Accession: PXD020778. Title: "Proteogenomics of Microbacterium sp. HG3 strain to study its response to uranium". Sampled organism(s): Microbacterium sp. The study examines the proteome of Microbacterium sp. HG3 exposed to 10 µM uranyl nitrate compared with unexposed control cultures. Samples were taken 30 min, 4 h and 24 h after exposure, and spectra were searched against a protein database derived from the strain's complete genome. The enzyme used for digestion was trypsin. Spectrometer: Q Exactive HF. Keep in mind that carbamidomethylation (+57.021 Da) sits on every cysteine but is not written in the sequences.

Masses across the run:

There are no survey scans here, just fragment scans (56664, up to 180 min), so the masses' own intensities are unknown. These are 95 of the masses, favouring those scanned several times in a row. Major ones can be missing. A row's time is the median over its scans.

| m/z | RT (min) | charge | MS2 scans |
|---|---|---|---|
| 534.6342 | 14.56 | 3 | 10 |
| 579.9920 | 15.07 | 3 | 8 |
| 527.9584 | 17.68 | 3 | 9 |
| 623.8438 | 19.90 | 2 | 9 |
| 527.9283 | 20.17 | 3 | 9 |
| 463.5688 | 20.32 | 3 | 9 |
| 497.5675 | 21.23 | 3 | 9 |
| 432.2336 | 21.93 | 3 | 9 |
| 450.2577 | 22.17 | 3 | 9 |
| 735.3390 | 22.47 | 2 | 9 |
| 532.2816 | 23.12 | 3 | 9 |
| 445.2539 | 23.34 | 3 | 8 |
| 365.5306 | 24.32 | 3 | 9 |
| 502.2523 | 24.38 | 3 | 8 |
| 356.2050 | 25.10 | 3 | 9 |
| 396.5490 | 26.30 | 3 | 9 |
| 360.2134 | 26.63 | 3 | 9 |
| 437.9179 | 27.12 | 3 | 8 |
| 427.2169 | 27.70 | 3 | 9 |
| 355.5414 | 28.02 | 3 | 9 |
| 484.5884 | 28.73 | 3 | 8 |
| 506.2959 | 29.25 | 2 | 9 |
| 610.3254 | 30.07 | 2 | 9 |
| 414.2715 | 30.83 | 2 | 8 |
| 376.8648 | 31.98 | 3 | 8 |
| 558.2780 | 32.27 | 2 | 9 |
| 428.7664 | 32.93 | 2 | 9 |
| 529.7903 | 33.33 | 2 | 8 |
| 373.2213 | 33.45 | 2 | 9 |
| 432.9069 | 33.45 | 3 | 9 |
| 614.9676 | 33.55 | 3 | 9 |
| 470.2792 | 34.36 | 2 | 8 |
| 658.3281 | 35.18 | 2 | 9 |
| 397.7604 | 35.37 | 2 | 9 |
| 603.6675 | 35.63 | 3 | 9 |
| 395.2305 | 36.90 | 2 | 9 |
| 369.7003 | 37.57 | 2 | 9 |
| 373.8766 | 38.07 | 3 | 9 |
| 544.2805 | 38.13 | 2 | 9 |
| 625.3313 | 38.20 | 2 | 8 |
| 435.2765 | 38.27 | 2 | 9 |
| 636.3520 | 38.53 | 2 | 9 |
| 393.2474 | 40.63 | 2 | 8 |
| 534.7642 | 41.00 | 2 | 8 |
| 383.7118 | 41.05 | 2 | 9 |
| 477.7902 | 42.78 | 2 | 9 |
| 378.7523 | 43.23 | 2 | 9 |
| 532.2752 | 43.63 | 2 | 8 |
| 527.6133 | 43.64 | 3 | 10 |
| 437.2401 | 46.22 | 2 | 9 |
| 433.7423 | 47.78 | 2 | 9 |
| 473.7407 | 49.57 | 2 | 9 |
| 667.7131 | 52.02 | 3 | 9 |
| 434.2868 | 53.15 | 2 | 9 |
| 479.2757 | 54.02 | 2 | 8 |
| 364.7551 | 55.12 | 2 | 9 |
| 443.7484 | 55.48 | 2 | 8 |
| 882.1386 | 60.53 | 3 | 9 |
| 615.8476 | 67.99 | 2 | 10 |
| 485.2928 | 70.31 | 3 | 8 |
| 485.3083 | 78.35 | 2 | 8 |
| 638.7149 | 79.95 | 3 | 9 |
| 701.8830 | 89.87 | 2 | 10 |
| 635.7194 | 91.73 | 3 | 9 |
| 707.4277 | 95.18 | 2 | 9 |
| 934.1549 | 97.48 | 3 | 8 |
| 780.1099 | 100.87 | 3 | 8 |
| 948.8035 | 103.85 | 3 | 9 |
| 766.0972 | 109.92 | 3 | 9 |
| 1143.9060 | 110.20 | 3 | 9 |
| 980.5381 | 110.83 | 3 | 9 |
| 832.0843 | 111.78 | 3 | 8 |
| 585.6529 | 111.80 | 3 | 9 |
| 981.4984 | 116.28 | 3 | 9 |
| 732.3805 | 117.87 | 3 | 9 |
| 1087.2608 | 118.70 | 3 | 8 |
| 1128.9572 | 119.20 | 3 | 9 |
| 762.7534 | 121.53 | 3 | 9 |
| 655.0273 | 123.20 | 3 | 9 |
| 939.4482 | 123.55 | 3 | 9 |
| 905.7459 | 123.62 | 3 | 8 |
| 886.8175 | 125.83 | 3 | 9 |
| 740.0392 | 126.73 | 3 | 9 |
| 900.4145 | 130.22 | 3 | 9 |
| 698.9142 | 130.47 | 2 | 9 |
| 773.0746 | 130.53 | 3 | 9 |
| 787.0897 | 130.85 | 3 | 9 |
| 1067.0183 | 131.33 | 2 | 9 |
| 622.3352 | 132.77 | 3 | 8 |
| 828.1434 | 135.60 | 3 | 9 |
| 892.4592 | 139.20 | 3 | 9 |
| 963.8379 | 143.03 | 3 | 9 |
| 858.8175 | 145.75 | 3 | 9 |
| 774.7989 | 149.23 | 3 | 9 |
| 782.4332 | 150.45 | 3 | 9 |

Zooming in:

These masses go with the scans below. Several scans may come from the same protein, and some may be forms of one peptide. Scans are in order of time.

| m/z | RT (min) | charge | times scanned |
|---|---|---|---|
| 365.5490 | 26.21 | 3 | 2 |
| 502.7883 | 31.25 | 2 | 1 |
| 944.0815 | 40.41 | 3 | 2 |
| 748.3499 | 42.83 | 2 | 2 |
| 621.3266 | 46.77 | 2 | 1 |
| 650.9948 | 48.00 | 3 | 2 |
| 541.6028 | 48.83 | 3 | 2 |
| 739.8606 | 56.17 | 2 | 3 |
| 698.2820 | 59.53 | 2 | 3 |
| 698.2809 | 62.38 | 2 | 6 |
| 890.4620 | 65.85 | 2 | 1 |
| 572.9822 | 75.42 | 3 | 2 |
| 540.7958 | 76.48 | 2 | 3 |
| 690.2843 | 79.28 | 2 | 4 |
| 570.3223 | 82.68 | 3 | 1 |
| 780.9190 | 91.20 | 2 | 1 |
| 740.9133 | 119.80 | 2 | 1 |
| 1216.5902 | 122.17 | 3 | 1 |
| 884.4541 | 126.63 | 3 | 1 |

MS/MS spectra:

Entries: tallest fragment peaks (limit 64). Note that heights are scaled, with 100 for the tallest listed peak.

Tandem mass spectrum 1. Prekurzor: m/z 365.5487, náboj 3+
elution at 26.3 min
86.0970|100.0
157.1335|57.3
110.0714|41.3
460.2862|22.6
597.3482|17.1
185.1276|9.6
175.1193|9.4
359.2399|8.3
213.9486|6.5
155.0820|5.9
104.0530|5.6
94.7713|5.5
Suggested sequence: AIEALHTIAR
Posterior probability: 99%
Alternative assignments: none close
Labelled peaks:
86.0970|100.0 "imm. L/I"
157.1335|57.3 "a2"
110.0714|41.3 "imm. H"
460.2862|22.6 "y4"
597.3482|17.1 "y5"
185.1276|9.6 "b2"
175.1193|9.4 "y1"
359.2399|8.3 "y3"
213.9486|6.5 "n/a"
155.0820|5.9 "n/a"
104.0530|5.6 "n/a"
94.7713|5.5 "n/a"

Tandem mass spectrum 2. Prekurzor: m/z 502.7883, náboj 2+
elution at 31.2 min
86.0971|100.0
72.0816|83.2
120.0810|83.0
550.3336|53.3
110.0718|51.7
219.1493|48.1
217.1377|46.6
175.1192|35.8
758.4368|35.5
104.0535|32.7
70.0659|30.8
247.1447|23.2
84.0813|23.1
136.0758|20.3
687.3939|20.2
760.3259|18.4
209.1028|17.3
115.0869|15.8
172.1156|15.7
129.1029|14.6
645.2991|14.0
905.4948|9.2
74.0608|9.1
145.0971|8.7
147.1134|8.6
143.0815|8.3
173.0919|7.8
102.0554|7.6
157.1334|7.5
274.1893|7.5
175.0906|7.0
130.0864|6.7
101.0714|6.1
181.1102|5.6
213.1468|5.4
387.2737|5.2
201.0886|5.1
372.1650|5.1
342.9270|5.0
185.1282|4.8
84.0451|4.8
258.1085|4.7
Suggested sequence: VFAHYLVR
Posterior probability: 99%
Alternative assignments: none close
Labelled peaks:
86.0971|100.0 "imm. L/I"
72.0816|83.2 "imm. V"
120.0810|83.0 "imm. F"
550.3336|53.3 "y4"
110.0718|51.7 "imm. H"
219.1493|48.1 "a2"
217.1377|46.6 "n/a"
175.1192|35.8 "y1"
758.4368|35.5 "y6"
104.0535|32.7 "n/a"
70.0659|30.8 "n/a"
247.1447|23.2 "b2"
84.0813|23.1 "n/a"
136.0758|20.3 "imm. Y"
687.3939|20.2 "y5"
760.3259|18.4 "n/a"
209.1028|17.3 "internal AH"
115.0869|15.8 "n/a"
172.1156|15.7 "n/a"
129.1029|14.6 "n/a"
645.2991|14.0 "n/a"
905.4948|9.2 "y7"
74.0608|9.1 "n/a"
145.0971|8.7 "n/a"
147.1134|8.6 "n/a"
143.0815|8.3 "n/a"
173.0919|7.8 "n/a"
102.0554|7.6 "n/a"
157.1334|7.5 "n/a"
274.1893|7.5 "y2"
175.0906|7.0 "n/a"
130.0864|6.7 "n/a"
101.0714|6.1 "n/a"
181.1102|5.6 "internal AH-CO"
213.1468|5.4 "n/a"
387.2737|5.2 "y3"
201.0886|5.1 "n/a"
372.1650|5.1 "internal AHY"
342.9270|5.0 "n/a"
185.1282|4.8 "n/a"
84.0451|4.8 "n/a"
258.1085|4.7 "n/a"

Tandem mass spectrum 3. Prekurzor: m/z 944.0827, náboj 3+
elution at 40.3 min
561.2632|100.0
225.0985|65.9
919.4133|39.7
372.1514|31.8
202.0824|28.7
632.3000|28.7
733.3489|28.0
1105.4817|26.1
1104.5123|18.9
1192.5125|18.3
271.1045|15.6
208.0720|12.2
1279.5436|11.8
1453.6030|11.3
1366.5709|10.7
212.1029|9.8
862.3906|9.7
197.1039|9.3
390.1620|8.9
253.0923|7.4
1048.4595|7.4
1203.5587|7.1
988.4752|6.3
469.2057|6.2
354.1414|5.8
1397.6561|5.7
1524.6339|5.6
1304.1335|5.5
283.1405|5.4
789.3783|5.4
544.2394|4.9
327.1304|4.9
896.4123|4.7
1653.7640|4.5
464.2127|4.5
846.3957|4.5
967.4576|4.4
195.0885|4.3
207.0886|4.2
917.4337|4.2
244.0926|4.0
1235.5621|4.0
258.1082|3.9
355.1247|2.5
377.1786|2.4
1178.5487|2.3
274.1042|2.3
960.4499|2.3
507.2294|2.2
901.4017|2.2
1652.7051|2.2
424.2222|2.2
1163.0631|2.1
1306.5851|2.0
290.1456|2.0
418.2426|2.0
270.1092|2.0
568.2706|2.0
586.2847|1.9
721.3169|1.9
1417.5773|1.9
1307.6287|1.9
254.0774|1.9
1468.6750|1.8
Suggested sequence: NSSTPVGSTFAEGAASSSSGEGETAPSSDR
Posterior probability: 99%
Alternative assignments: none close
Labelled peaks:
561.2632|100.0 "y5"
225.0985|65.9 "n/a"
919.4133|39.7 "y9"
372.1514|31.8 "b4-H2O"
202.0824|28.7 "b2"
632.3000|28.7 "y6"
733.3489|28.0 "y7"
1105.4817|26.1 "y11"
1104.5123|18.9 "n/a"
1192.5125|18.3 "y12"
271.1045|15.6 "b3-H2O"
208.0720|12.2 "n/a"
1279.5436|11.8 "y13"
1453.6030|11.3 "y15"
1366.5709|10.7 "y14"
212.1029|9.8 "n/a"
862.3906|9.7 "y8"
197.1039|9.3 "n/a"
390.1620|8.9 "b4"
253.0923|7.4 "n/a"
1048.4595|7.4 "y10"
1203.5587|7.1 "n/a"
988.4752|6.3 "n/a"
469.2057|6.2 "b5-H2O"
354.1414|5.8 "n/a"
1397.6561|5.7 "n/a"
1524.6339|5.6 "y16"
1304.1335|5.5 "n/a"
283.1405|5.4 "n/a"
789.3783|5.4 "n/a"
544.2394|4.9 "y5-NH3"
327.1304|4.9 "n/a"
896.4123|4.7 "n/a"
1653.7640|4.5 "n/a"
464.2127|4.5 "y4"
846.3957|4.5 "n/a"
967.4576|4.4 "n/a"
195.0885|4.3 "n/a"
207.0886|4.2 "n/a"
917.4337|4.2 "n/a"
244.0926|4.0 "internal GEG"
1235.5621|4.0 "b13"
258.1082|3.9 "internal AEG"
355.1247|2.5 "n/a"
377.1786|2.4 "y3"
1178.5487|2.3 "b12"
274.1042|2.3 "internal SGE"
960.4499|2.3 "b10-H2O"
507.2294|2.2 "n/a"
901.4017|2.2 "y9-H2O"
1652.7051|2.2 "y18"
424.2222|2.2 "n/a"
1163.0631|2.1 "n/a"
1306.5851|2.0 "b14"
290.1456|2.0 "y2"
418.2426|2.0 "n/a"
270.1092|2.0 "n/a"
568.2706|2.0 "b6-H2O"
586.2847|1.9 "b6"
721.3169|1.9 "n/a"
1417.5773|1.9 "n/a"
1307.6287|1.9 "n/a"
254.0774|1.9 "n/a"
1468.6750|1.8 "n/a"
Likely co-fragmented peptide: SHPNAGETVTLAANAGHVHAFDSESGVR (3+, m/z 944.45): 225.0985 = b2 | 418.2426 = y4 | 507.2294 = b5 | 896.4123 = y8 | 1104.5123 = y10 | 1397.6561 = y13

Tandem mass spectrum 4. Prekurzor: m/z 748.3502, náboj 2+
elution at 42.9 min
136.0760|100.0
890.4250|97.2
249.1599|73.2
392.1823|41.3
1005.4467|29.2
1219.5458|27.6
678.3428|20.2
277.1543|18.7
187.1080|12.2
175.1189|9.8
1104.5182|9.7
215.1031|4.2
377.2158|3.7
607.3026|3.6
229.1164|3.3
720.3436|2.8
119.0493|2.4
Suggested sequence: YLDVDPDATETTR
Posterior probability: 99%
Alternative assignments: none close
Labelled peaks:
136.0760|100.0 "imm. Y"
890.4250|97.2 "y8"
249.1599|73.2 "a2"
392.1823|41.3 "b3"
1005.4467|29.2 "y9"
1219.5458|27.6 "y11"
678.3428|20.2 "y6"
277.1543|18.7 "b2"
187.1080|12.2 "internal DV-CO"
175.1189|9.8 "y1"
1104.5182|9.7 "y10"
215.1031|4.2 "internal DV"
377.2158|3.7 "y3"
607.3026|3.6 "y5"
229.1164|3.3 "internal LD"
720.3436|2.8 "n/a"
119.0493|2.4 "n/a"

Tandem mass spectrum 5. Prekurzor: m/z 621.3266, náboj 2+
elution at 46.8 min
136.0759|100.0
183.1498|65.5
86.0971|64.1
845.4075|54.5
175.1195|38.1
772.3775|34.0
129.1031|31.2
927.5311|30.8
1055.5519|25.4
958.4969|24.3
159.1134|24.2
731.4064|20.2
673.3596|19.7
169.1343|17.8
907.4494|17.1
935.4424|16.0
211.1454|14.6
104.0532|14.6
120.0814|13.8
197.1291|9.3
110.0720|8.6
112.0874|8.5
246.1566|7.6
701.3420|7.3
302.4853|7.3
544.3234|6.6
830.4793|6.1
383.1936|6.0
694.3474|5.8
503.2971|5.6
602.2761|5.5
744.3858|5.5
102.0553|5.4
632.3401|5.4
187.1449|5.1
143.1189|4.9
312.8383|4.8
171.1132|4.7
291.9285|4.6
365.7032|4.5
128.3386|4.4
Suggested sequence: SVPLGDELANAR
Posterior probability: 99%
Alternative assignments: none close
Labelled peaks:
136.0759|100.0 "n/a"
183.1498|65.5 "n/a"
86.0971|64.1 "imm. L/I"
845.4075|54.5 "y8"
175.1195|38.1 "y1"
772.3775|34.0 "n/a"
129.1031|31.2 "n/a"
927.5311|30.8 "n/a"
1055.5519|25.4 "y10"
958.4969|24.3 "y9"
159.1134|24.2 "a2"
731.4064|20.2 "n/a"
673.3596|19.7 "y6"
169.1343|17.8 "n/a"
907.4494|17.1 "n/a"
935.4424|16.0 "n/a"
211.1454|14.6 "n/a"
104.0532|14.6 "n/a"
120.0814|13.8 "n/a"
197.1291|9.3 "n/a"
110.0720|8.6 "n/a"
112.0874|8.5 "imm. R-NH3"
246.1566|7.6 "y2"
701.3420|7.3 "n/a"
302.4853|7.3 "n/a"
544.3234|6.6 "y5"
830.4793|6.1 "n/a"
383.1936|6.0 "internal PLGD"
694.3474|5.8 "n/a"
503.2971|5.6 "n/a"
602.2761|5.5 "n/a"
744.3858|5.5 "n/a"
102.0553|5.4 "imm. E"
632.3401|5.4 "n/a"
187.1449|5.1 "n/a"
143.1189|4.9 "n/a"
312.8383|4.8 "n/a"
171.1132|4.7 "n/a"
291.9285|4.6 "n/a"
365.7032|4.5 "n/a"
128.3386|4.4 "n/a"
Likely co-fragmented peptide: RAGGEMVAYPVVETVQR (3+, m/z 621.33): 503.2971 = y4 | 602.2761 = b6 | 632.3401 = y5 | 701.3420 = b7 | 731.4064 = y6 | 772.3775 = b8 | 830.4793 = y7 | 927.5311 = y8 | 935.4424 = b9

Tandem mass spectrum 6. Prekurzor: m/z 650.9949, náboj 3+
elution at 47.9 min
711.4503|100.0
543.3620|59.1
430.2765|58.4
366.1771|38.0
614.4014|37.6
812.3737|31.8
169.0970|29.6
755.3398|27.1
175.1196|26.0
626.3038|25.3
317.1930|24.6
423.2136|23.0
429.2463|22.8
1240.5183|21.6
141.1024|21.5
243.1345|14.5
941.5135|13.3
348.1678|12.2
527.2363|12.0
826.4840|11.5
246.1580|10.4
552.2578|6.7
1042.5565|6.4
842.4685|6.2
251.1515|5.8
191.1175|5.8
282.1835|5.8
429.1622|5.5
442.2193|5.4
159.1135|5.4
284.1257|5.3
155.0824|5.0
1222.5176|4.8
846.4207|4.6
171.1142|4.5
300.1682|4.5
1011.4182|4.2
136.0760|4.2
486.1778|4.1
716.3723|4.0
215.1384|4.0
Suggested sequence: AFNHGVEGPTDDPAILAAR
Posterior probability: 99%
Alternative assignments: none close
Labelled peaks:
711.4503|100.0 "y7"
543.3620|59.1 "y5"
430.2765|58.4 "y4"
366.1771|38.0 "n/a"
614.4014|37.6 "y6"
812.3737|31.8 "b8"
169.0970|29.6 "internal PA"
755.3398|27.1 "b7"
175.1196|26.0 "y1"
626.3038|25.3 "b6"
317.1930|24.6 "y3"
423.2136|23.0 "n/a"
429.2463|22.8 "n/a"
1240.5183|21.6 "b12"
141.1024|21.5 "internal PA-CO"
243.1345|14.5 "n/a"
941.5135|13.3 "y9"
348.1678|12.2 "n/a"
527.2363|12.0 "b5"
826.4840|11.5 "y8"
246.1580|10.4 "y2"
552.2578|6.7 "n/a"
1042.5565|6.4 "y10"
842.4685|6.2 "n/a"
251.1515|5.8 "n/a"
191.1175|5.8 "a2"
282.1835|5.8 "internal PAI"
429.1622|5.5 "internal PTDD"
442.2193|5.4 "n/a"
159.1135|5.4 "n/a"
284.1257|5.3 "internal EGP"
155.0824|5.0 "internal GP"
1222.5176|4.8 "b12-H2O"
846.4207|4.6 "n/a"
171.1142|4.5 "n/a"
300.1682|4.5 "y3-NH3"
1011.4182|4.2 "n/a"
136.0760|4.2 "n/a"
486.1778|4.1 "n/a"
716.3723|4.0 "n/a"
215.1384|4.0 "n/a"

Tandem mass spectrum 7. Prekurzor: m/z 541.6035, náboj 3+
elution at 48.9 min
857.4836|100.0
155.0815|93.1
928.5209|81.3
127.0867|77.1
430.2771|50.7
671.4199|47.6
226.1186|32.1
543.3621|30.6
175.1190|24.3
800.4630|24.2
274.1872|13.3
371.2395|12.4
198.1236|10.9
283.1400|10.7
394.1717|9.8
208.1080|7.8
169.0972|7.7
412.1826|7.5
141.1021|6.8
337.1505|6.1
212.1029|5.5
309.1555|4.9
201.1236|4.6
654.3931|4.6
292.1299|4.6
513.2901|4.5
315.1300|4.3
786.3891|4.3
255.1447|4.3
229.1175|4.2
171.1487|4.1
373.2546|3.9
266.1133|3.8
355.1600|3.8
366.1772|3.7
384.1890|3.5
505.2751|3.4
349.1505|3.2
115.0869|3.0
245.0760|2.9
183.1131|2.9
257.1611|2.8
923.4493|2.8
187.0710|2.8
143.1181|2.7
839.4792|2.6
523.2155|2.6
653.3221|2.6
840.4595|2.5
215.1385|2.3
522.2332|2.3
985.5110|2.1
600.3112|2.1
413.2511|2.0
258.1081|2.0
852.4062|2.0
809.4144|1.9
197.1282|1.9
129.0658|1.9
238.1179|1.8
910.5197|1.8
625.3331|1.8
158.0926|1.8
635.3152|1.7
Suggested sequence: LDELTQHWNDPVR
Posterior probability: 90%
Alternative assignments: none close
Labelled peaks:
857.4836|100.0 "n/a"
155.0815|93.1 "n/a"
928.5209|81.3 "n/a"
127.0867|77.1 "n/a"
430.2771|50.7 "n/a"
671.4199|47.6 "n/a"
226.1186|32.1 "n/a"
543.3621|30.6 "n/a"
175.1190|24.3 "y1"
800.4630|24.2 "n/a"
274.1872|13.3 "y2"
371.2395|12.4 "y3"
198.1236|10.9 "n/a"
283.1400|10.7 "n/a"
394.1717|9.8 "n/a"
208.1080|7.8 "n/a"
169.0972|7.7 "n/a"
412.1826|7.5 "n/a"
141.1021|6.8 "n/a"
337.1505|6.1 "n/a"
212.1029|5.5 "n/a"
309.1555|4.9 "n/a"
201.1236|4.6 "a2"
654.3931|4.6 "n/a"
292.1299|4.6 "n/a"
513.2901|4.5 "n/a"
315.1300|4.3 "n/a"
786.3891|4.3 "y6"
255.1447|4.3 "n/a"
229.1175|4.2 "b2"
171.1487|4.1 "n/a"
373.2546|3.9 "n/a"
266.1133|3.8 "n/a"
355.1600|3.8 "n/a"
366.1772|3.7 "n/a"
384.1890|3.5 "n/a"
505.2751|3.4 "n/a"
349.1505|3.2 "n/a"
115.0869|3.0 "n/a"
245.0760|2.9 "n/a"
183.1131|2.9 "n/a"
257.1611|2.8 "y2-NH3"
923.4493|2.8 "y7"
187.0710|2.8 "n/a"
143.1181|2.7 "n/a"
839.4792|2.6 "n/a"
523.2155|2.6 "n/a"
653.3221|2.6 "n/a"
840.4595|2.5 "n/a"
215.1385|2.3 "n/a"
522.2332|2.3 "n/a"
985.5110|2.1 "n/a"
600.3112|2.1 "y5"
413.2511|2.0 "n/a"
258.1081|2.0 "n/a"
852.4062|2.0 "n/a"
809.4144|1.9 "n/a"
197.1282|1.9 "n/a"
129.0658|1.9 "n/a"
238.1179|1.8 "n/a"
910.5197|1.8 "n/a"
625.3331|1.8 "n/a"
158.0926|1.8 "y1-NH3"
635.3152|1.7 "n/a"

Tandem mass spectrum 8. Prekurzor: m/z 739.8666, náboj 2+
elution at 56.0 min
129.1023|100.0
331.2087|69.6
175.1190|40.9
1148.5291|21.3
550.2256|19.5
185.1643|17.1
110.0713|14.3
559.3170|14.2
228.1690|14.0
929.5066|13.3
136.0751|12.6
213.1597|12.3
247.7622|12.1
Suggested sequence: RYDDALADLDGVR
Posterior probability: 90%
Alternative assignments: none close
Labelled peaks:
129.1023|100.0 "n/a"
331.2087|69.6 "y3"
175.1190|40.9 "y1"
1148.5291|21.3 "b10"
550.2256|19.5 "b4"
185.1643|17.1 "n/a"
110.0713|14.3 "n/a"
559.3170|14.2 "y5"
228.1690|14.0 "n/a"
929.5066|13.3 "y9"
136.0751|12.6 "imm. Y"
213.1597|12.3 "n/a"
247.7622|12.1 "n/a"

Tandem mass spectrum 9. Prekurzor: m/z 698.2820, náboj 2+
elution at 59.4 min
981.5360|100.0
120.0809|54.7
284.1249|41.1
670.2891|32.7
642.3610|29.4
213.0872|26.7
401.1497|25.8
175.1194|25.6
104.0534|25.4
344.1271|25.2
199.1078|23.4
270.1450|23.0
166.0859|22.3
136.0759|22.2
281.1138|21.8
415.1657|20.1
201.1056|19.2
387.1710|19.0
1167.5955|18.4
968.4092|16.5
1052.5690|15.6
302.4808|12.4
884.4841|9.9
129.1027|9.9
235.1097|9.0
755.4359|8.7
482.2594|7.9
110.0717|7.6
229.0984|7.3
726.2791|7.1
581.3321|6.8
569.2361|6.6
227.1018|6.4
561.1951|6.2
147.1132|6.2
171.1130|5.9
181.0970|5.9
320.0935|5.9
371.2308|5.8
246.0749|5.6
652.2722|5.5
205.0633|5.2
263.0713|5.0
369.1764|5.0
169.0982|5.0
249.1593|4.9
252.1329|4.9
Suggested sequence: TPAPMGDPSGGM(+15.99)DF
Posterior probability: 90%
Alternative assignments: none close
Labelled peaks:
981.5360|100.0 "n/a"
120.0809|54.7 "imm. F"
284.1249|41.1 "n/a"
670.2891|32.7 "b7"
642.3610|29.4 "n/a"
213.0872|26.7 "n/a"
401.1497|25.8 "internal PMGD"
175.1194|25.6 "n/a"
104.0534|25.4 "imm. M"
344.1271|25.2 "n/a"
199.1078|23.4 "b2"
270.1450|23.0 "b3"
166.0859|22.3 "y1"
136.0759|22.2 "n/a"
281.1138|21.8 "y2"
415.1657|20.1 "n/a"
201.1056|19.2 "n/a"
387.1710|19.0 "n/a"
1167.5955|18.4 "n/a"
968.4092|16.5 "b11"
1052.5690|15.6 "n/a"
302.4808|12.4 "n/a"
884.4841|9.9 "n/a"
129.1027|9.9 "n/a"
235.1097|9.0 "n/a"
755.4359|8.7 "n/a"
482.2594|7.9 "n/a"
110.0717|7.6 "n/a"
229.0984|7.3 "n/a"
726.2791|7.1 "y7"
581.3321|6.8 "n/a"
569.2361|6.6 "internal PAPMGD"
227.1018|6.4 "n/a"
561.1951|6.2 "internal PSGGM(+15.99)D"
147.1132|6.2 "n/a"
171.1130|5.9 "a2"
181.0970|5.9 "b2-H2O"
320.0935|5.9 "internal GM(+15.99)D"
371.2308|5.8 "n/a"
246.0749|5.6 "n/a"
652.2722|5.5 "b7-H2O"
205.0633|5.2 "n/a"
263.0713|5.0 "n/a"
369.1764|5.0 "n/a"
169.0982|5.0 "n/a"
249.1593|4.9 "n/a"
252.1329|4.9 "b3-H2O"

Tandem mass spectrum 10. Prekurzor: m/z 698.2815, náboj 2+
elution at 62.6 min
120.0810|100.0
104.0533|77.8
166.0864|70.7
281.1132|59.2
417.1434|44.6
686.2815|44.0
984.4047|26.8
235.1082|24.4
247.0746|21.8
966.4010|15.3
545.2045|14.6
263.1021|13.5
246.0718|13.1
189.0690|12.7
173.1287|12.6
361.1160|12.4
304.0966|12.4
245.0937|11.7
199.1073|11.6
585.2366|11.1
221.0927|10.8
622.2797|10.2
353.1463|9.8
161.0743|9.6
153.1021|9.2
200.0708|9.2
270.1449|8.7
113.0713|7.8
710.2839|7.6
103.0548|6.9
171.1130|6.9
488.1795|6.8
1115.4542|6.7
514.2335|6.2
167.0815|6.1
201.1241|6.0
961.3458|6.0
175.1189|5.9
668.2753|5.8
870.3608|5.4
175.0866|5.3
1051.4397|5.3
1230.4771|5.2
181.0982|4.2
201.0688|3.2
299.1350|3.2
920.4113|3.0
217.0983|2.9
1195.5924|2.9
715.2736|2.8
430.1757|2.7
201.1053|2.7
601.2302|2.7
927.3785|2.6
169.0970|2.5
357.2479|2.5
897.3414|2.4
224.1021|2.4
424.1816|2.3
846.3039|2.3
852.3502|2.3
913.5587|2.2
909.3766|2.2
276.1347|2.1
Same precursor as scan 9, but 3 min later. A modification may sit on another residue here, which would move the fragments between the two sites. Shared peaks include scan 9's b2, b3, y1 and y2.
Suggested sequence: TPAPM(+15.99)GDPSGGMDF
Posterior probability: 99%
Alternative assignments: none close
Labelled peaks:
120.0810|100.0 "imm. F"
104.0533|77.8 "imm. M"
166.0864|70.7 "y1"
281.1132|59.2 "y2"
417.1434|44.6 "internal PM(+15.99)GD"
686.2815|44.0 "b7"
984.4047|26.8 "b11"
235.1082|24.4 "n/a"
247.0746|21.8 "internal MD"
966.4010|15.3 "b11-H2O"
545.2045|14.6 "internal PSGGMD"
263.1021|13.5 "y2-H2O"
246.0718|13.1 "n/a"
189.0690|12.7 "internal GM"
173.1287|12.6 "n/a"
361.1160|12.4 "internal GGMD"
304.0966|12.4 "internal GMD"
245.0937|11.7 "internal PM(+15.99)"
199.1073|11.6 "b2"
585.2366|11.1 "internal PAPM(+15.99)GD"
221.0927|10.8 "n/a"
622.2797|10.2 "b7-CH4SO"
353.1463|9.8 "n/a"
161.0743|9.6 "internal GM-CO"
153.1021|9.2 "n/a"
200.0708|9.2 "n/a"
270.1449|8.7 "b3"
113.0713|7.8 "n/a"
710.2839|7.6 "y7"
103.0548|6.9 "n/a"
171.1130|6.9 "a2"
488.1795|6.8 "n/a"
1115.4542|6.7 "b12"
514.2335|6.2 "b5"
167.0815|6.1 "n/a"
201.1241|6.0 "n/a"
961.3458|6.0 "n/a"
175.1189|5.9 "n/a"
668.2753|5.8 "b7-H2O"
870.3608|5.4 "b9"
175.0866|5.3 "n/a"
1051.4397|5.3 "n/a"
1230.4771|5.2 "b13"
181.0982|4.2 "b2-H2O"
201.0688|3.2 "n/a"
299.1350|3.2 "internal PSGG"
920.4113|3.0 "b11-CH4SO"
217.0983|2.9 "internal PM(+15.99)-CO"
1195.5924|2.9 "n/a"
715.2736|2.8 "n/a"
430.1757|2.7 "internal PSGGM"
201.1053|2.7 "n/a"
601.2302|2.7 "internal PM(+15.99)GDPS"
927.3785|2.6 "b10"
169.0970|2.5 "internal PA"
357.2479|2.5 "n/a"
897.3414|2.4 "n/a"
224.1021|2.4 "n/a"
424.1816|2.3 "n/a"
846.3039|2.3 "n/a"
852.3502|2.3 "b9-H2O"
913.5587|2.2 "n/a"
909.3766|2.2 "b10-H2O"
276.1347|2.1 "n/a"

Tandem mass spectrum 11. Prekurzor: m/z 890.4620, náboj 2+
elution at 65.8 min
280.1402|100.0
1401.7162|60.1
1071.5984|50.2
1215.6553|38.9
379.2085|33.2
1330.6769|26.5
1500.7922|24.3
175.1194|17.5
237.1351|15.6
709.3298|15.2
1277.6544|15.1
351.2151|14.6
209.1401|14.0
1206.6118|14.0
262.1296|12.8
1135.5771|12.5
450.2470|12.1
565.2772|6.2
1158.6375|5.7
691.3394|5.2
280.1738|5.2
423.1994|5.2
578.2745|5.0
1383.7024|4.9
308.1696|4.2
Suggested sequence: AAHVADGSPLAVLNASMR
Posterior probability: 90%
Alternative assignments: none close
Labelled peaks:
280.1402|100.0 "b3"
1401.7162|60.1 "y14"
1071.5984|50.2 "y10"
1215.6553|38.9 "y12"
379.2085|33.2 "b4"
1330.6769|26.5 "y13"
1500.7922|24.3 "y15"
175.1194|17.5 "y1"
237.1351|15.6 "internal HV"
709.3298|15.2 "b8"
1277.6544|15.1 "n/a"
351.2151|14.6 "a4"
209.1401|14.0 "internal HV-CO"
1206.6118|14.0 "n/a"
262.1296|12.8 "b3-H2O"
1135.5771|12.5 "n/a"
450.2470|12.1 "b5"
565.2772|6.2 "b6"
1158.6375|5.7 "y11"
691.3394|5.2 "n/a"
280.1738|5.2 "n/a"
423.1994|5.2 "internal HVAD"
578.2745|5.0 "y5"
1383.7024|4.9 "y14-H2O"
308.1696|4.2 "n/a"

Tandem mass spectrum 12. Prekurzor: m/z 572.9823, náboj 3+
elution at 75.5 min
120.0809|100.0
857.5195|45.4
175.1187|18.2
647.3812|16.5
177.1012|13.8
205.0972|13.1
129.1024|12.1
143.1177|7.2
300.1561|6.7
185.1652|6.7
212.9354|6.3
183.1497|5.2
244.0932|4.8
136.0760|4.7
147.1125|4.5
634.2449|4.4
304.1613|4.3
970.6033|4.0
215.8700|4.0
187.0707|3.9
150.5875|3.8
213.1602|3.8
Suggested sequence: FGDGAADILPLSGLSKR
Posterior probability: 90%
Alternative assignments: none close
Labelled peaks:
120.0809|100.0 "imm. F"
857.5195|45.4 "y8"
175.1187|18.2 "y1"
647.3812|16.5 "y6"
177.1012|13.8 "a2"
205.0972|13.1 "b2"
129.1024|12.1 "n/a"
143.1177|7.2 "n/a"
300.1561|6.7 "internal ADI"
185.1652|6.7 "n/a"
212.9354|6.3 "n/a"
183.1497|5.2 "n/a"
244.0932|4.8 "internal DGA"
136.0760|4.7 "n/a"
147.1125|4.5 "n/a"
634.2449|4.4 "b7"
304.1613|4.3 "n/a"
970.6033|4.0 "y9"
215.8700|4.0 "n/a"
187.0707|3.9 "internal AD"
150.5875|3.8 "n/a"
213.1602|3.8 "n/a"

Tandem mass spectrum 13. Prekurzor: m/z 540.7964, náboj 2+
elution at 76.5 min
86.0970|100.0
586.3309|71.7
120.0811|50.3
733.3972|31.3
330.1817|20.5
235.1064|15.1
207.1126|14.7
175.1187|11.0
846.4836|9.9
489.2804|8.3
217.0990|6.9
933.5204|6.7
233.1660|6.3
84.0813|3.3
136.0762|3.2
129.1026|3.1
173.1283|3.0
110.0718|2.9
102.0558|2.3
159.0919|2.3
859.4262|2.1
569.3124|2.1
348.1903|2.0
Suggested sequence: FSIFPGSGLR
Posterior probability: 99%
Alternative assignments: none close
Labelled peaks:
86.0970|100.0 "imm. L/I"
586.3309|71.7 "y6"
120.0811|50.3 "imm. F"
733.3972|31.3 "y7"
330.1817|20.5 "b3-H2O"
235.1064|15.1 "b2"
207.1126|14.7 "a2"
175.1187|11.0 "y1"
846.4836|9.9 "y8"
489.2804|8.3 "y5"
217.0990|6.9 "b2-H2O"
933.5204|6.7 "y9"
233.1660|6.3 "n/a"
84.0813|3.3 "n/a"
136.0762|3.2 "n/a"
129.1026|3.1 "n/a"
173.1283|3.0 "n/a"
110.0718|2.9 "n/a"
102.0558|2.3 "n/a"
159.0919|2.3 "n/a"
859.4262|2.1 "n/a"
569.3124|2.1 "y6-NH3"
348.1903|2.0 "b3"

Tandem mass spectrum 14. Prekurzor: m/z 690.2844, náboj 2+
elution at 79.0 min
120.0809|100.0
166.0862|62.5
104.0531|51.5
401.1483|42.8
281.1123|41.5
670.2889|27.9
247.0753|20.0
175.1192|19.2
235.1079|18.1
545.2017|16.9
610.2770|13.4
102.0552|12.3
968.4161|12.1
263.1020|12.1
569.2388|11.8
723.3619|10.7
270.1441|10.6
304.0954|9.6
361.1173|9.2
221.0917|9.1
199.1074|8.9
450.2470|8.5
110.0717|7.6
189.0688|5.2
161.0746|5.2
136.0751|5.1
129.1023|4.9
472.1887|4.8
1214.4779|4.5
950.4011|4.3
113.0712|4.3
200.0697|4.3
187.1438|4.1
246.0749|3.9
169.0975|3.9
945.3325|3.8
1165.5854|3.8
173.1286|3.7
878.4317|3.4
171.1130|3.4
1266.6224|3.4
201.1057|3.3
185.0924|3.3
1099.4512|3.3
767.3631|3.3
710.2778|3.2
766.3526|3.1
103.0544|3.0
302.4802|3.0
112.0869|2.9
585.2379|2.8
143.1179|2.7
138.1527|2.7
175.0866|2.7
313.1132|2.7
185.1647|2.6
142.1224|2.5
Relative to scan 10, the neutral mass is about 15.99 Da lighter. Recurring here: scan 10's b2, b3, y1, y2 and y7. Moved by the same mass: that scan's b7 to 670.2889, b11 to 968.4161, b12 to 1099.4512, b13 to 1214.4779.
Suggested sequence: TPAPMGDPSGGMDF
Posterior probability: 90%
Alternative assignments: none close
Labelled peaks:
120.0809|100.0 "imm. F"
166.0862|62.5 "y1"
104.0531|51.5 "imm. M"
401.1483|42.8 "internal PMGD"
281.1123|41.5 "y2"
670.2889|27.9 "b7"
247.0753|20.0 "internal MD"
175.1192|19.2 "n/a"
235.1079|18.1 "n/a"
545.2017|16.9 "internal PSGGMD"
610.2770|13.4 "n/a"
102.0552|12.3 "n/a"
968.4161|12.1 "b11"
263.1020|12.1 "y2-H2O"
569.2388|11.8 "internal PAPMGD"
723.3619|10.7 "n/a"
270.1441|10.6 "b3"
304.0954|9.6 "internal MGD"
361.1173|9.2 "internal GGMD"
221.0917|9.1 "n/a"
199.1074|8.9 "b2"
450.2470|8.5 "n/a"
110.0717|7.6 "n/a"
189.0688|5.2 "internal MG"
161.0746|5.2 "internal MG-CO"
136.0751|5.1 "n/a"
129.1023|4.9 "n/a"
472.1887|4.8 "n/a"
1214.4779|4.5 "b13"
950.4011|4.3 "b11-H2O"
113.0712|4.3 "n/a"
200.0697|4.3 "n/a"
187.1438|4.1 "n/a"
246.0749|3.9 "n/a"
169.0975|3.9 "internal PA"
945.3325|3.8 "n/a"
1165.5854|3.8 "n/a"
173.1286|3.7 "n/a"
878.4317|3.4 "n/a"
171.1130|3.4 "a2"
1266.6224|3.4 "n/a"
201.1057|3.3 "n/a"
185.0924|3.3 "internal PS"
1099.4512|3.3 "b12"
767.3631|3.3 "n/a"
710.2778|3.2 "y7"
766.3526|3.1 "n/a"
103.0544|3.0 "n/a"
302.4802|3.0 "n/a"
112.0869|2.9 "n/a"
585.2379|2.8 "n/a"
143.1179|2.7 "n/a"
138.1527|2.7 "n/a"
175.0866|2.7 "n/a"
313.1132|2.7 "n/a"
185.1647|2.6 "n/a"
142.1224|2.5 "n/a"

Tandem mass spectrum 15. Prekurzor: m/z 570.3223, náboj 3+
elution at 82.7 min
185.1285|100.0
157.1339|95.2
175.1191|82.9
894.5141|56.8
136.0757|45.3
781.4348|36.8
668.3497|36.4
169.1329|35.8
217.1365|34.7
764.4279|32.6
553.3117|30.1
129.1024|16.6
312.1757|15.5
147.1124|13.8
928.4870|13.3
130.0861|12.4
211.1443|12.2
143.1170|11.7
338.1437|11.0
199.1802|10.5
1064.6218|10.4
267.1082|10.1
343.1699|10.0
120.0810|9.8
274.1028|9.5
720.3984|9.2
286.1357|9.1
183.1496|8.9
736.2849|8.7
Suggested sequence: IALMTDGILLNEIHR
Posterior probability: 90%
Alternative assignments: none close
Labelled peaks:
185.1285|100.0 "b2"
157.1339|95.2 "a2"
175.1191|82.9 "y1"
894.5141|56.8 "y7"
136.0757|45.3 "n/a"
781.4348|36.8 "y6"
668.3497|36.4 "y5"
169.1329|35.8 "n/a"
217.1365|34.7 "n/a"
764.4279|32.6 "n/a"
553.3117|30.1 "n/a"
129.1024|16.6 "n/a"
312.1757|15.5 "y2"
147.1124|13.8 "n/a"
928.4870|13.3 "n/a"
130.0861|12.4 "n/a"
211.1443|12.2 "n/a"
143.1170|11.7 "n/a"
338.1437|11.0 "n/a"
199.1802|10.5 "n/a"
1064.6218|10.4 "y9"
267.1082|10.1 "n/a"
343.1699|10.0 "n/a"
120.0810|9.8 "n/a"
274.1028|9.5 "internal TDG"
720.3984|9.2 "n/a"
286.1357|9.1 "n/a"
183.1496|8.9 "n/a"
736.2849|8.7 "n/a"

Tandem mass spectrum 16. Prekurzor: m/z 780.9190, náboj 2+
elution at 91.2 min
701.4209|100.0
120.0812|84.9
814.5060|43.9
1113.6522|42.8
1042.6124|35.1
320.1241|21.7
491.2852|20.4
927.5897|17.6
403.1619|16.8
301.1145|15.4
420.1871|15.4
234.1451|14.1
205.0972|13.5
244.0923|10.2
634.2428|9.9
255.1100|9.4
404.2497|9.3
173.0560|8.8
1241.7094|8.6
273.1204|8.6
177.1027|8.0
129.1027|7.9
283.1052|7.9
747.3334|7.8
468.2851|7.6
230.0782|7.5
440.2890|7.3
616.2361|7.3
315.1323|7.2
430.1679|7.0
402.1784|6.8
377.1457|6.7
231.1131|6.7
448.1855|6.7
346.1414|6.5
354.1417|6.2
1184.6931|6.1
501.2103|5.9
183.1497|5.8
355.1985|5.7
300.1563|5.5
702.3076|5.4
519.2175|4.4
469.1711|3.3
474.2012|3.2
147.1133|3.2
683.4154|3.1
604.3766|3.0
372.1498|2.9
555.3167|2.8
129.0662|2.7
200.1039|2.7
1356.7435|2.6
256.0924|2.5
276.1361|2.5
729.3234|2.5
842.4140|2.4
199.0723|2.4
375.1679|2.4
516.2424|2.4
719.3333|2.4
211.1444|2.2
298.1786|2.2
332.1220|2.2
Compared with scan 12, this peptide measures about 156.10 Da lighter. The peaks in common include scan 12's b2 and b7. Moved by the same mass: scan 12's y6 to 491.2852 (y5 here), y8 to 701.4209 (y7 here), y9 to 814.5060 (y8 here).
Suggested sequence: FGDGAADILPLSGLSK
Posterior probability: 99%
Alternative assignments: none close
Labelled peaks:
701.4209|100.0 "y7"
120.0812|84.9 "imm. F"
814.5060|43.9 "y8"
1113.6522|42.8 "y11"
1042.6124|35.1 "y10"
320.1241|21.7 "b3"
491.2852|20.4 "y5"
927.5897|17.6 "y9"
403.1619|16.8 "n/a"
301.1145|15.4 "internal GDGA"
420.1871|15.4 "a5"
234.1451|14.1 "y2"
205.0972|13.5 "b2"
244.0923|10.2 "internal DGA"
634.2428|9.9 "b7"
255.1100|9.4 "n/a"
404.2497|9.3 "y4"
173.0560|8.8 "internal GD"
1241.7094|8.6 "y13"
273.1204|8.6 "n/a"
177.1027|8.0 "a2"
129.1027|7.9 "y1-H2O"
283.1052|7.9 "n/a"
747.3334|7.8 "b8"
468.2851|7.6 "internal PLSGL"
230.0782|7.5 "internal GDG"
440.2890|7.3 "n/a"
616.2361|7.3 "b7-H2O"
315.1323|7.2 "internal DGAA"
430.1679|7.0 "b5-H2O"
402.1784|6.8 "n/a"
377.1457|6.7 "b4"
231.1131|6.7 "n/a"
448.1855|6.7 "b5"
346.1414|6.5 "n/a"
354.1417|6.2 "n/a"
1184.6931|6.1 "y12"
501.2103|5.9 "b6-H2O"
183.1497|5.8 "internal LP-CO"
355.1985|5.7 "internal PLSG"
300.1563|5.5 "internal ADI"
702.3076|5.4 "n/a"
519.2175|4.4 "b6"
469.1711|3.3 "n/a"
474.2012|3.2 "n/a"
147.1133|3.2 "y1"
683.4154|3.1 "y7-H2O"
604.3766|3.0 "n/a"
372.1498|2.9 "n/a"
555.3167|2.8 "internal PLSGLS"
129.0662|2.7 "internal GA"
200.1039|2.7 "internal GAA"
1356.7435|2.6 "y14"
256.0924|2.5 "n/a"
276.1361|2.5 "n/a"
729.3234|2.5 "b8-H2O"
842.4140|2.4 "b9-H2O"
199.0723|2.4 "n/a"
375.1679|2.4 "n/a"
516.2424|2.4 "n/a"
719.3333|2.4 "a8"
211.1444|2.2 "internal LP"
298.1786|2.2 "internal PLS"
332.1220|2.2 "n/a"

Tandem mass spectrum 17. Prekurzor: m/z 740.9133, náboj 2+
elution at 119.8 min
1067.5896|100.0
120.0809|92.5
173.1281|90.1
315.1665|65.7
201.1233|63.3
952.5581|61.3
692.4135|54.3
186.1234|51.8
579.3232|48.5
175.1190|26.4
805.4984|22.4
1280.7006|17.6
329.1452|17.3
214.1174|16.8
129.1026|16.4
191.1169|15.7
Suggested sequence: SLNVDFLLGYLAR
Posterior probability: 99%
Alternative assignments: none close
Labelled peaks:
1067.5896|100.0 "y9"
120.0809|92.5 "imm. F"
173.1281|90.1 "a2"
315.1665|65.7 "b3"
201.1233|63.3 "b2"
952.5581|61.3 "y8"
692.4135|54.3 "y6"
186.1234|51.8 "internal NV-CO"
579.3232|48.5 "y5"
175.1190|26.4 "y1"
805.4984|22.4 "y7"
1280.7006|17.6 "y11"
329.1452|17.3 "internal NVD"
214.1174|16.8 "internal NV"
129.1026|16.4 "n/a"
191.1169|15.7 "n/a"

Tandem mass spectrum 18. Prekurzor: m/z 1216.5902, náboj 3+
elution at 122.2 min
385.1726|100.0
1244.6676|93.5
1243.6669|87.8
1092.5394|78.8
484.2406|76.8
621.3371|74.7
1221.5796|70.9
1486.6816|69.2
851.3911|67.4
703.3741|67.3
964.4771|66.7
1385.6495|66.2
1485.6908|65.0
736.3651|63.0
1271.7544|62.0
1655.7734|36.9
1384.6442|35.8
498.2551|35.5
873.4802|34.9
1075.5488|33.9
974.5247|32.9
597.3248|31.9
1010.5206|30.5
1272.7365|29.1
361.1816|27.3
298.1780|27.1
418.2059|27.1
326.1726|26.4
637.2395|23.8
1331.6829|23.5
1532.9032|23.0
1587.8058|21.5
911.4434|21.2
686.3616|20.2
Suggested sequence: VPTADLLDGQPGRADEDELGLTYEQIDDFLEGR
Posterior probability: 90%
Alternative assignments: none close
Labelled peaks:
385.1726|100.0 "internal PTAD"
1244.6676|93.5 "n/a"
1243.6669|87.8 "n/a"
1092.5394|78.8 "y9"
484.2406|76.8 "b5"
621.3371|74.7 "y5"
1221.5796|70.9 "y10"
1486.6816|69.2 "y12+i"
851.3911|67.4 "y7"
703.3741|67.3 "n/a"
964.4771|66.7 "y8"
1385.6495|66.2 "n/a"
1485.6908|65.0 "y12"
736.3651|63.0 "y6"
1271.7544|62.0 "n/a"
1655.7734|36.9 "n/a"
1384.6442|35.8 "y11"
498.2551|35.5 "internal PTADL"
873.4802|34.9 "n/a"
1075.5488|33.9 "n/a"
974.5247|32.9 "n/a"
597.3248|31.9 "b6"
1010.5206|30.5 "b10"
1272.7365|29.1 "n/a"
361.1816|27.3 "y3"
298.1780|27.1 "b3"
418.2059|27.1 "n/a"
326.1726|26.4 "n/a"
637.2395|23.8 "n/a"
1331.6829|23.5 "n/a"
1532.9032|23.0 "n/a"
1587.8058|21.5 "n/a"
911.4434|21.2 "n/a"
686.3616|20.2 "n/a"

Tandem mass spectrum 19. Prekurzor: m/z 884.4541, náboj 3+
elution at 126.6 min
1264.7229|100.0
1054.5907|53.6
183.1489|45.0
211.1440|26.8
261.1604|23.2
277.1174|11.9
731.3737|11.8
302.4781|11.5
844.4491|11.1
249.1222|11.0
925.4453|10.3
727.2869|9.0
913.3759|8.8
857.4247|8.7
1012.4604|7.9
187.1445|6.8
Suggested sequence: FEPGADDDGVSVVVPLPLLAQIEDR
Posterior probability: 60%
Alternative assignments: none close
Labelled peaks:
1264.7229|100.0 "y11"
1054.5907|53.6 "y9"
183.1489|45.0 "internal PL-CO"
211.1440|26.8 "internal PL"
261.1604|23.2 "n/a"
277.1174|11.9 "b2"
731.3737|11.8 "y6"
302.4781|11.5 "n/a"
844.4491|11.1 "y7"
249.1222|11.0 "a2"
925.4453|10.3 "n/a"
727.2869|9.0 "n/a"
913.3759|8.8 "n/a"
857.4247|8.7 "n/a"
1012.4604|7.9 "n/a"
187.1445|6.8 "n/a"

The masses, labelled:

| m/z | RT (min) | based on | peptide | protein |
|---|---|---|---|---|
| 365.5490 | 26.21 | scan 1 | AIEALHTIAR | - |
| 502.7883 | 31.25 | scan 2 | VFAHYLVR | dapF |
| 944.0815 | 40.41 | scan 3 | NSSTPVGSTFAEGAASSSSGEGETAPSSDR | - |
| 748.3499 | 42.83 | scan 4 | YLDVDPDATETTR | - |
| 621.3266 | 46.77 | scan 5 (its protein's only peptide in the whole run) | SVPLGDELANAR | Histidine kinase (A0AAJ6APH2) (rests on one peptide) |
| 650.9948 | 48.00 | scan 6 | AFNHGVEGPTDDPAILAAR | - |
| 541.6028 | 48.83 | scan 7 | LDELTQHWNDPVR | ABC-F family ATP-binding cassette domain-containing protein (A0AAJ5VD99) |
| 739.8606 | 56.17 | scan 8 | RYDDALADLDGVR | - |
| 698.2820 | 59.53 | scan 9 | TPAPMGDPSGGM(+15.99)DF | - |
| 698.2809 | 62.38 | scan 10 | TPAPM(+15.99)GDPSGGMDF | - |
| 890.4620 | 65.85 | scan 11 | AAHVADGSPLAVLNASMR | pheS |
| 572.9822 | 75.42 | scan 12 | FGDGAADILPLSGLSKR | nadE |
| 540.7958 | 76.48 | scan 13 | FSIFPGSGLR | hrpA |
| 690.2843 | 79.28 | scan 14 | TPAPMGDPSGGMDF | - |
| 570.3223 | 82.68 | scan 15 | IALMTDGILLNEIHR | hrpA |
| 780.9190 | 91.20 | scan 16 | FGDGAADILPLSGLSK | nadE |
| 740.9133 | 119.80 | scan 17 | SLNVDFLLGYLAR | hrpA |
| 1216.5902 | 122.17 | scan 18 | VPTADLLDGQPGRADEDELGLTYEQIDDFLEGR | nadE |
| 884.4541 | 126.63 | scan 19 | FEPGADDDGVSVVVPLPLLAQIEDR (uncertain) | hrpA, if the peptide is right |

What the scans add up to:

- Scans 12, 16 and 18: 3 peptides of NH(3)-dependent NAD(+) synthetase (nadE, A0AAJ6APX8, Microbacterium maritypicum). These scans cover residues 172-188 and 207-239 of its 272 residues.
- Scans 13, 15 and 17: 3 peptides of ATP-dependent RNA helicase HrpA (hrpA, A0ACD4B3C7, Microbacterium maritypicum). These scans cover residues 102-116, 135-147 and 630-639 of its 1316 residues. Scan 19 may belong here too.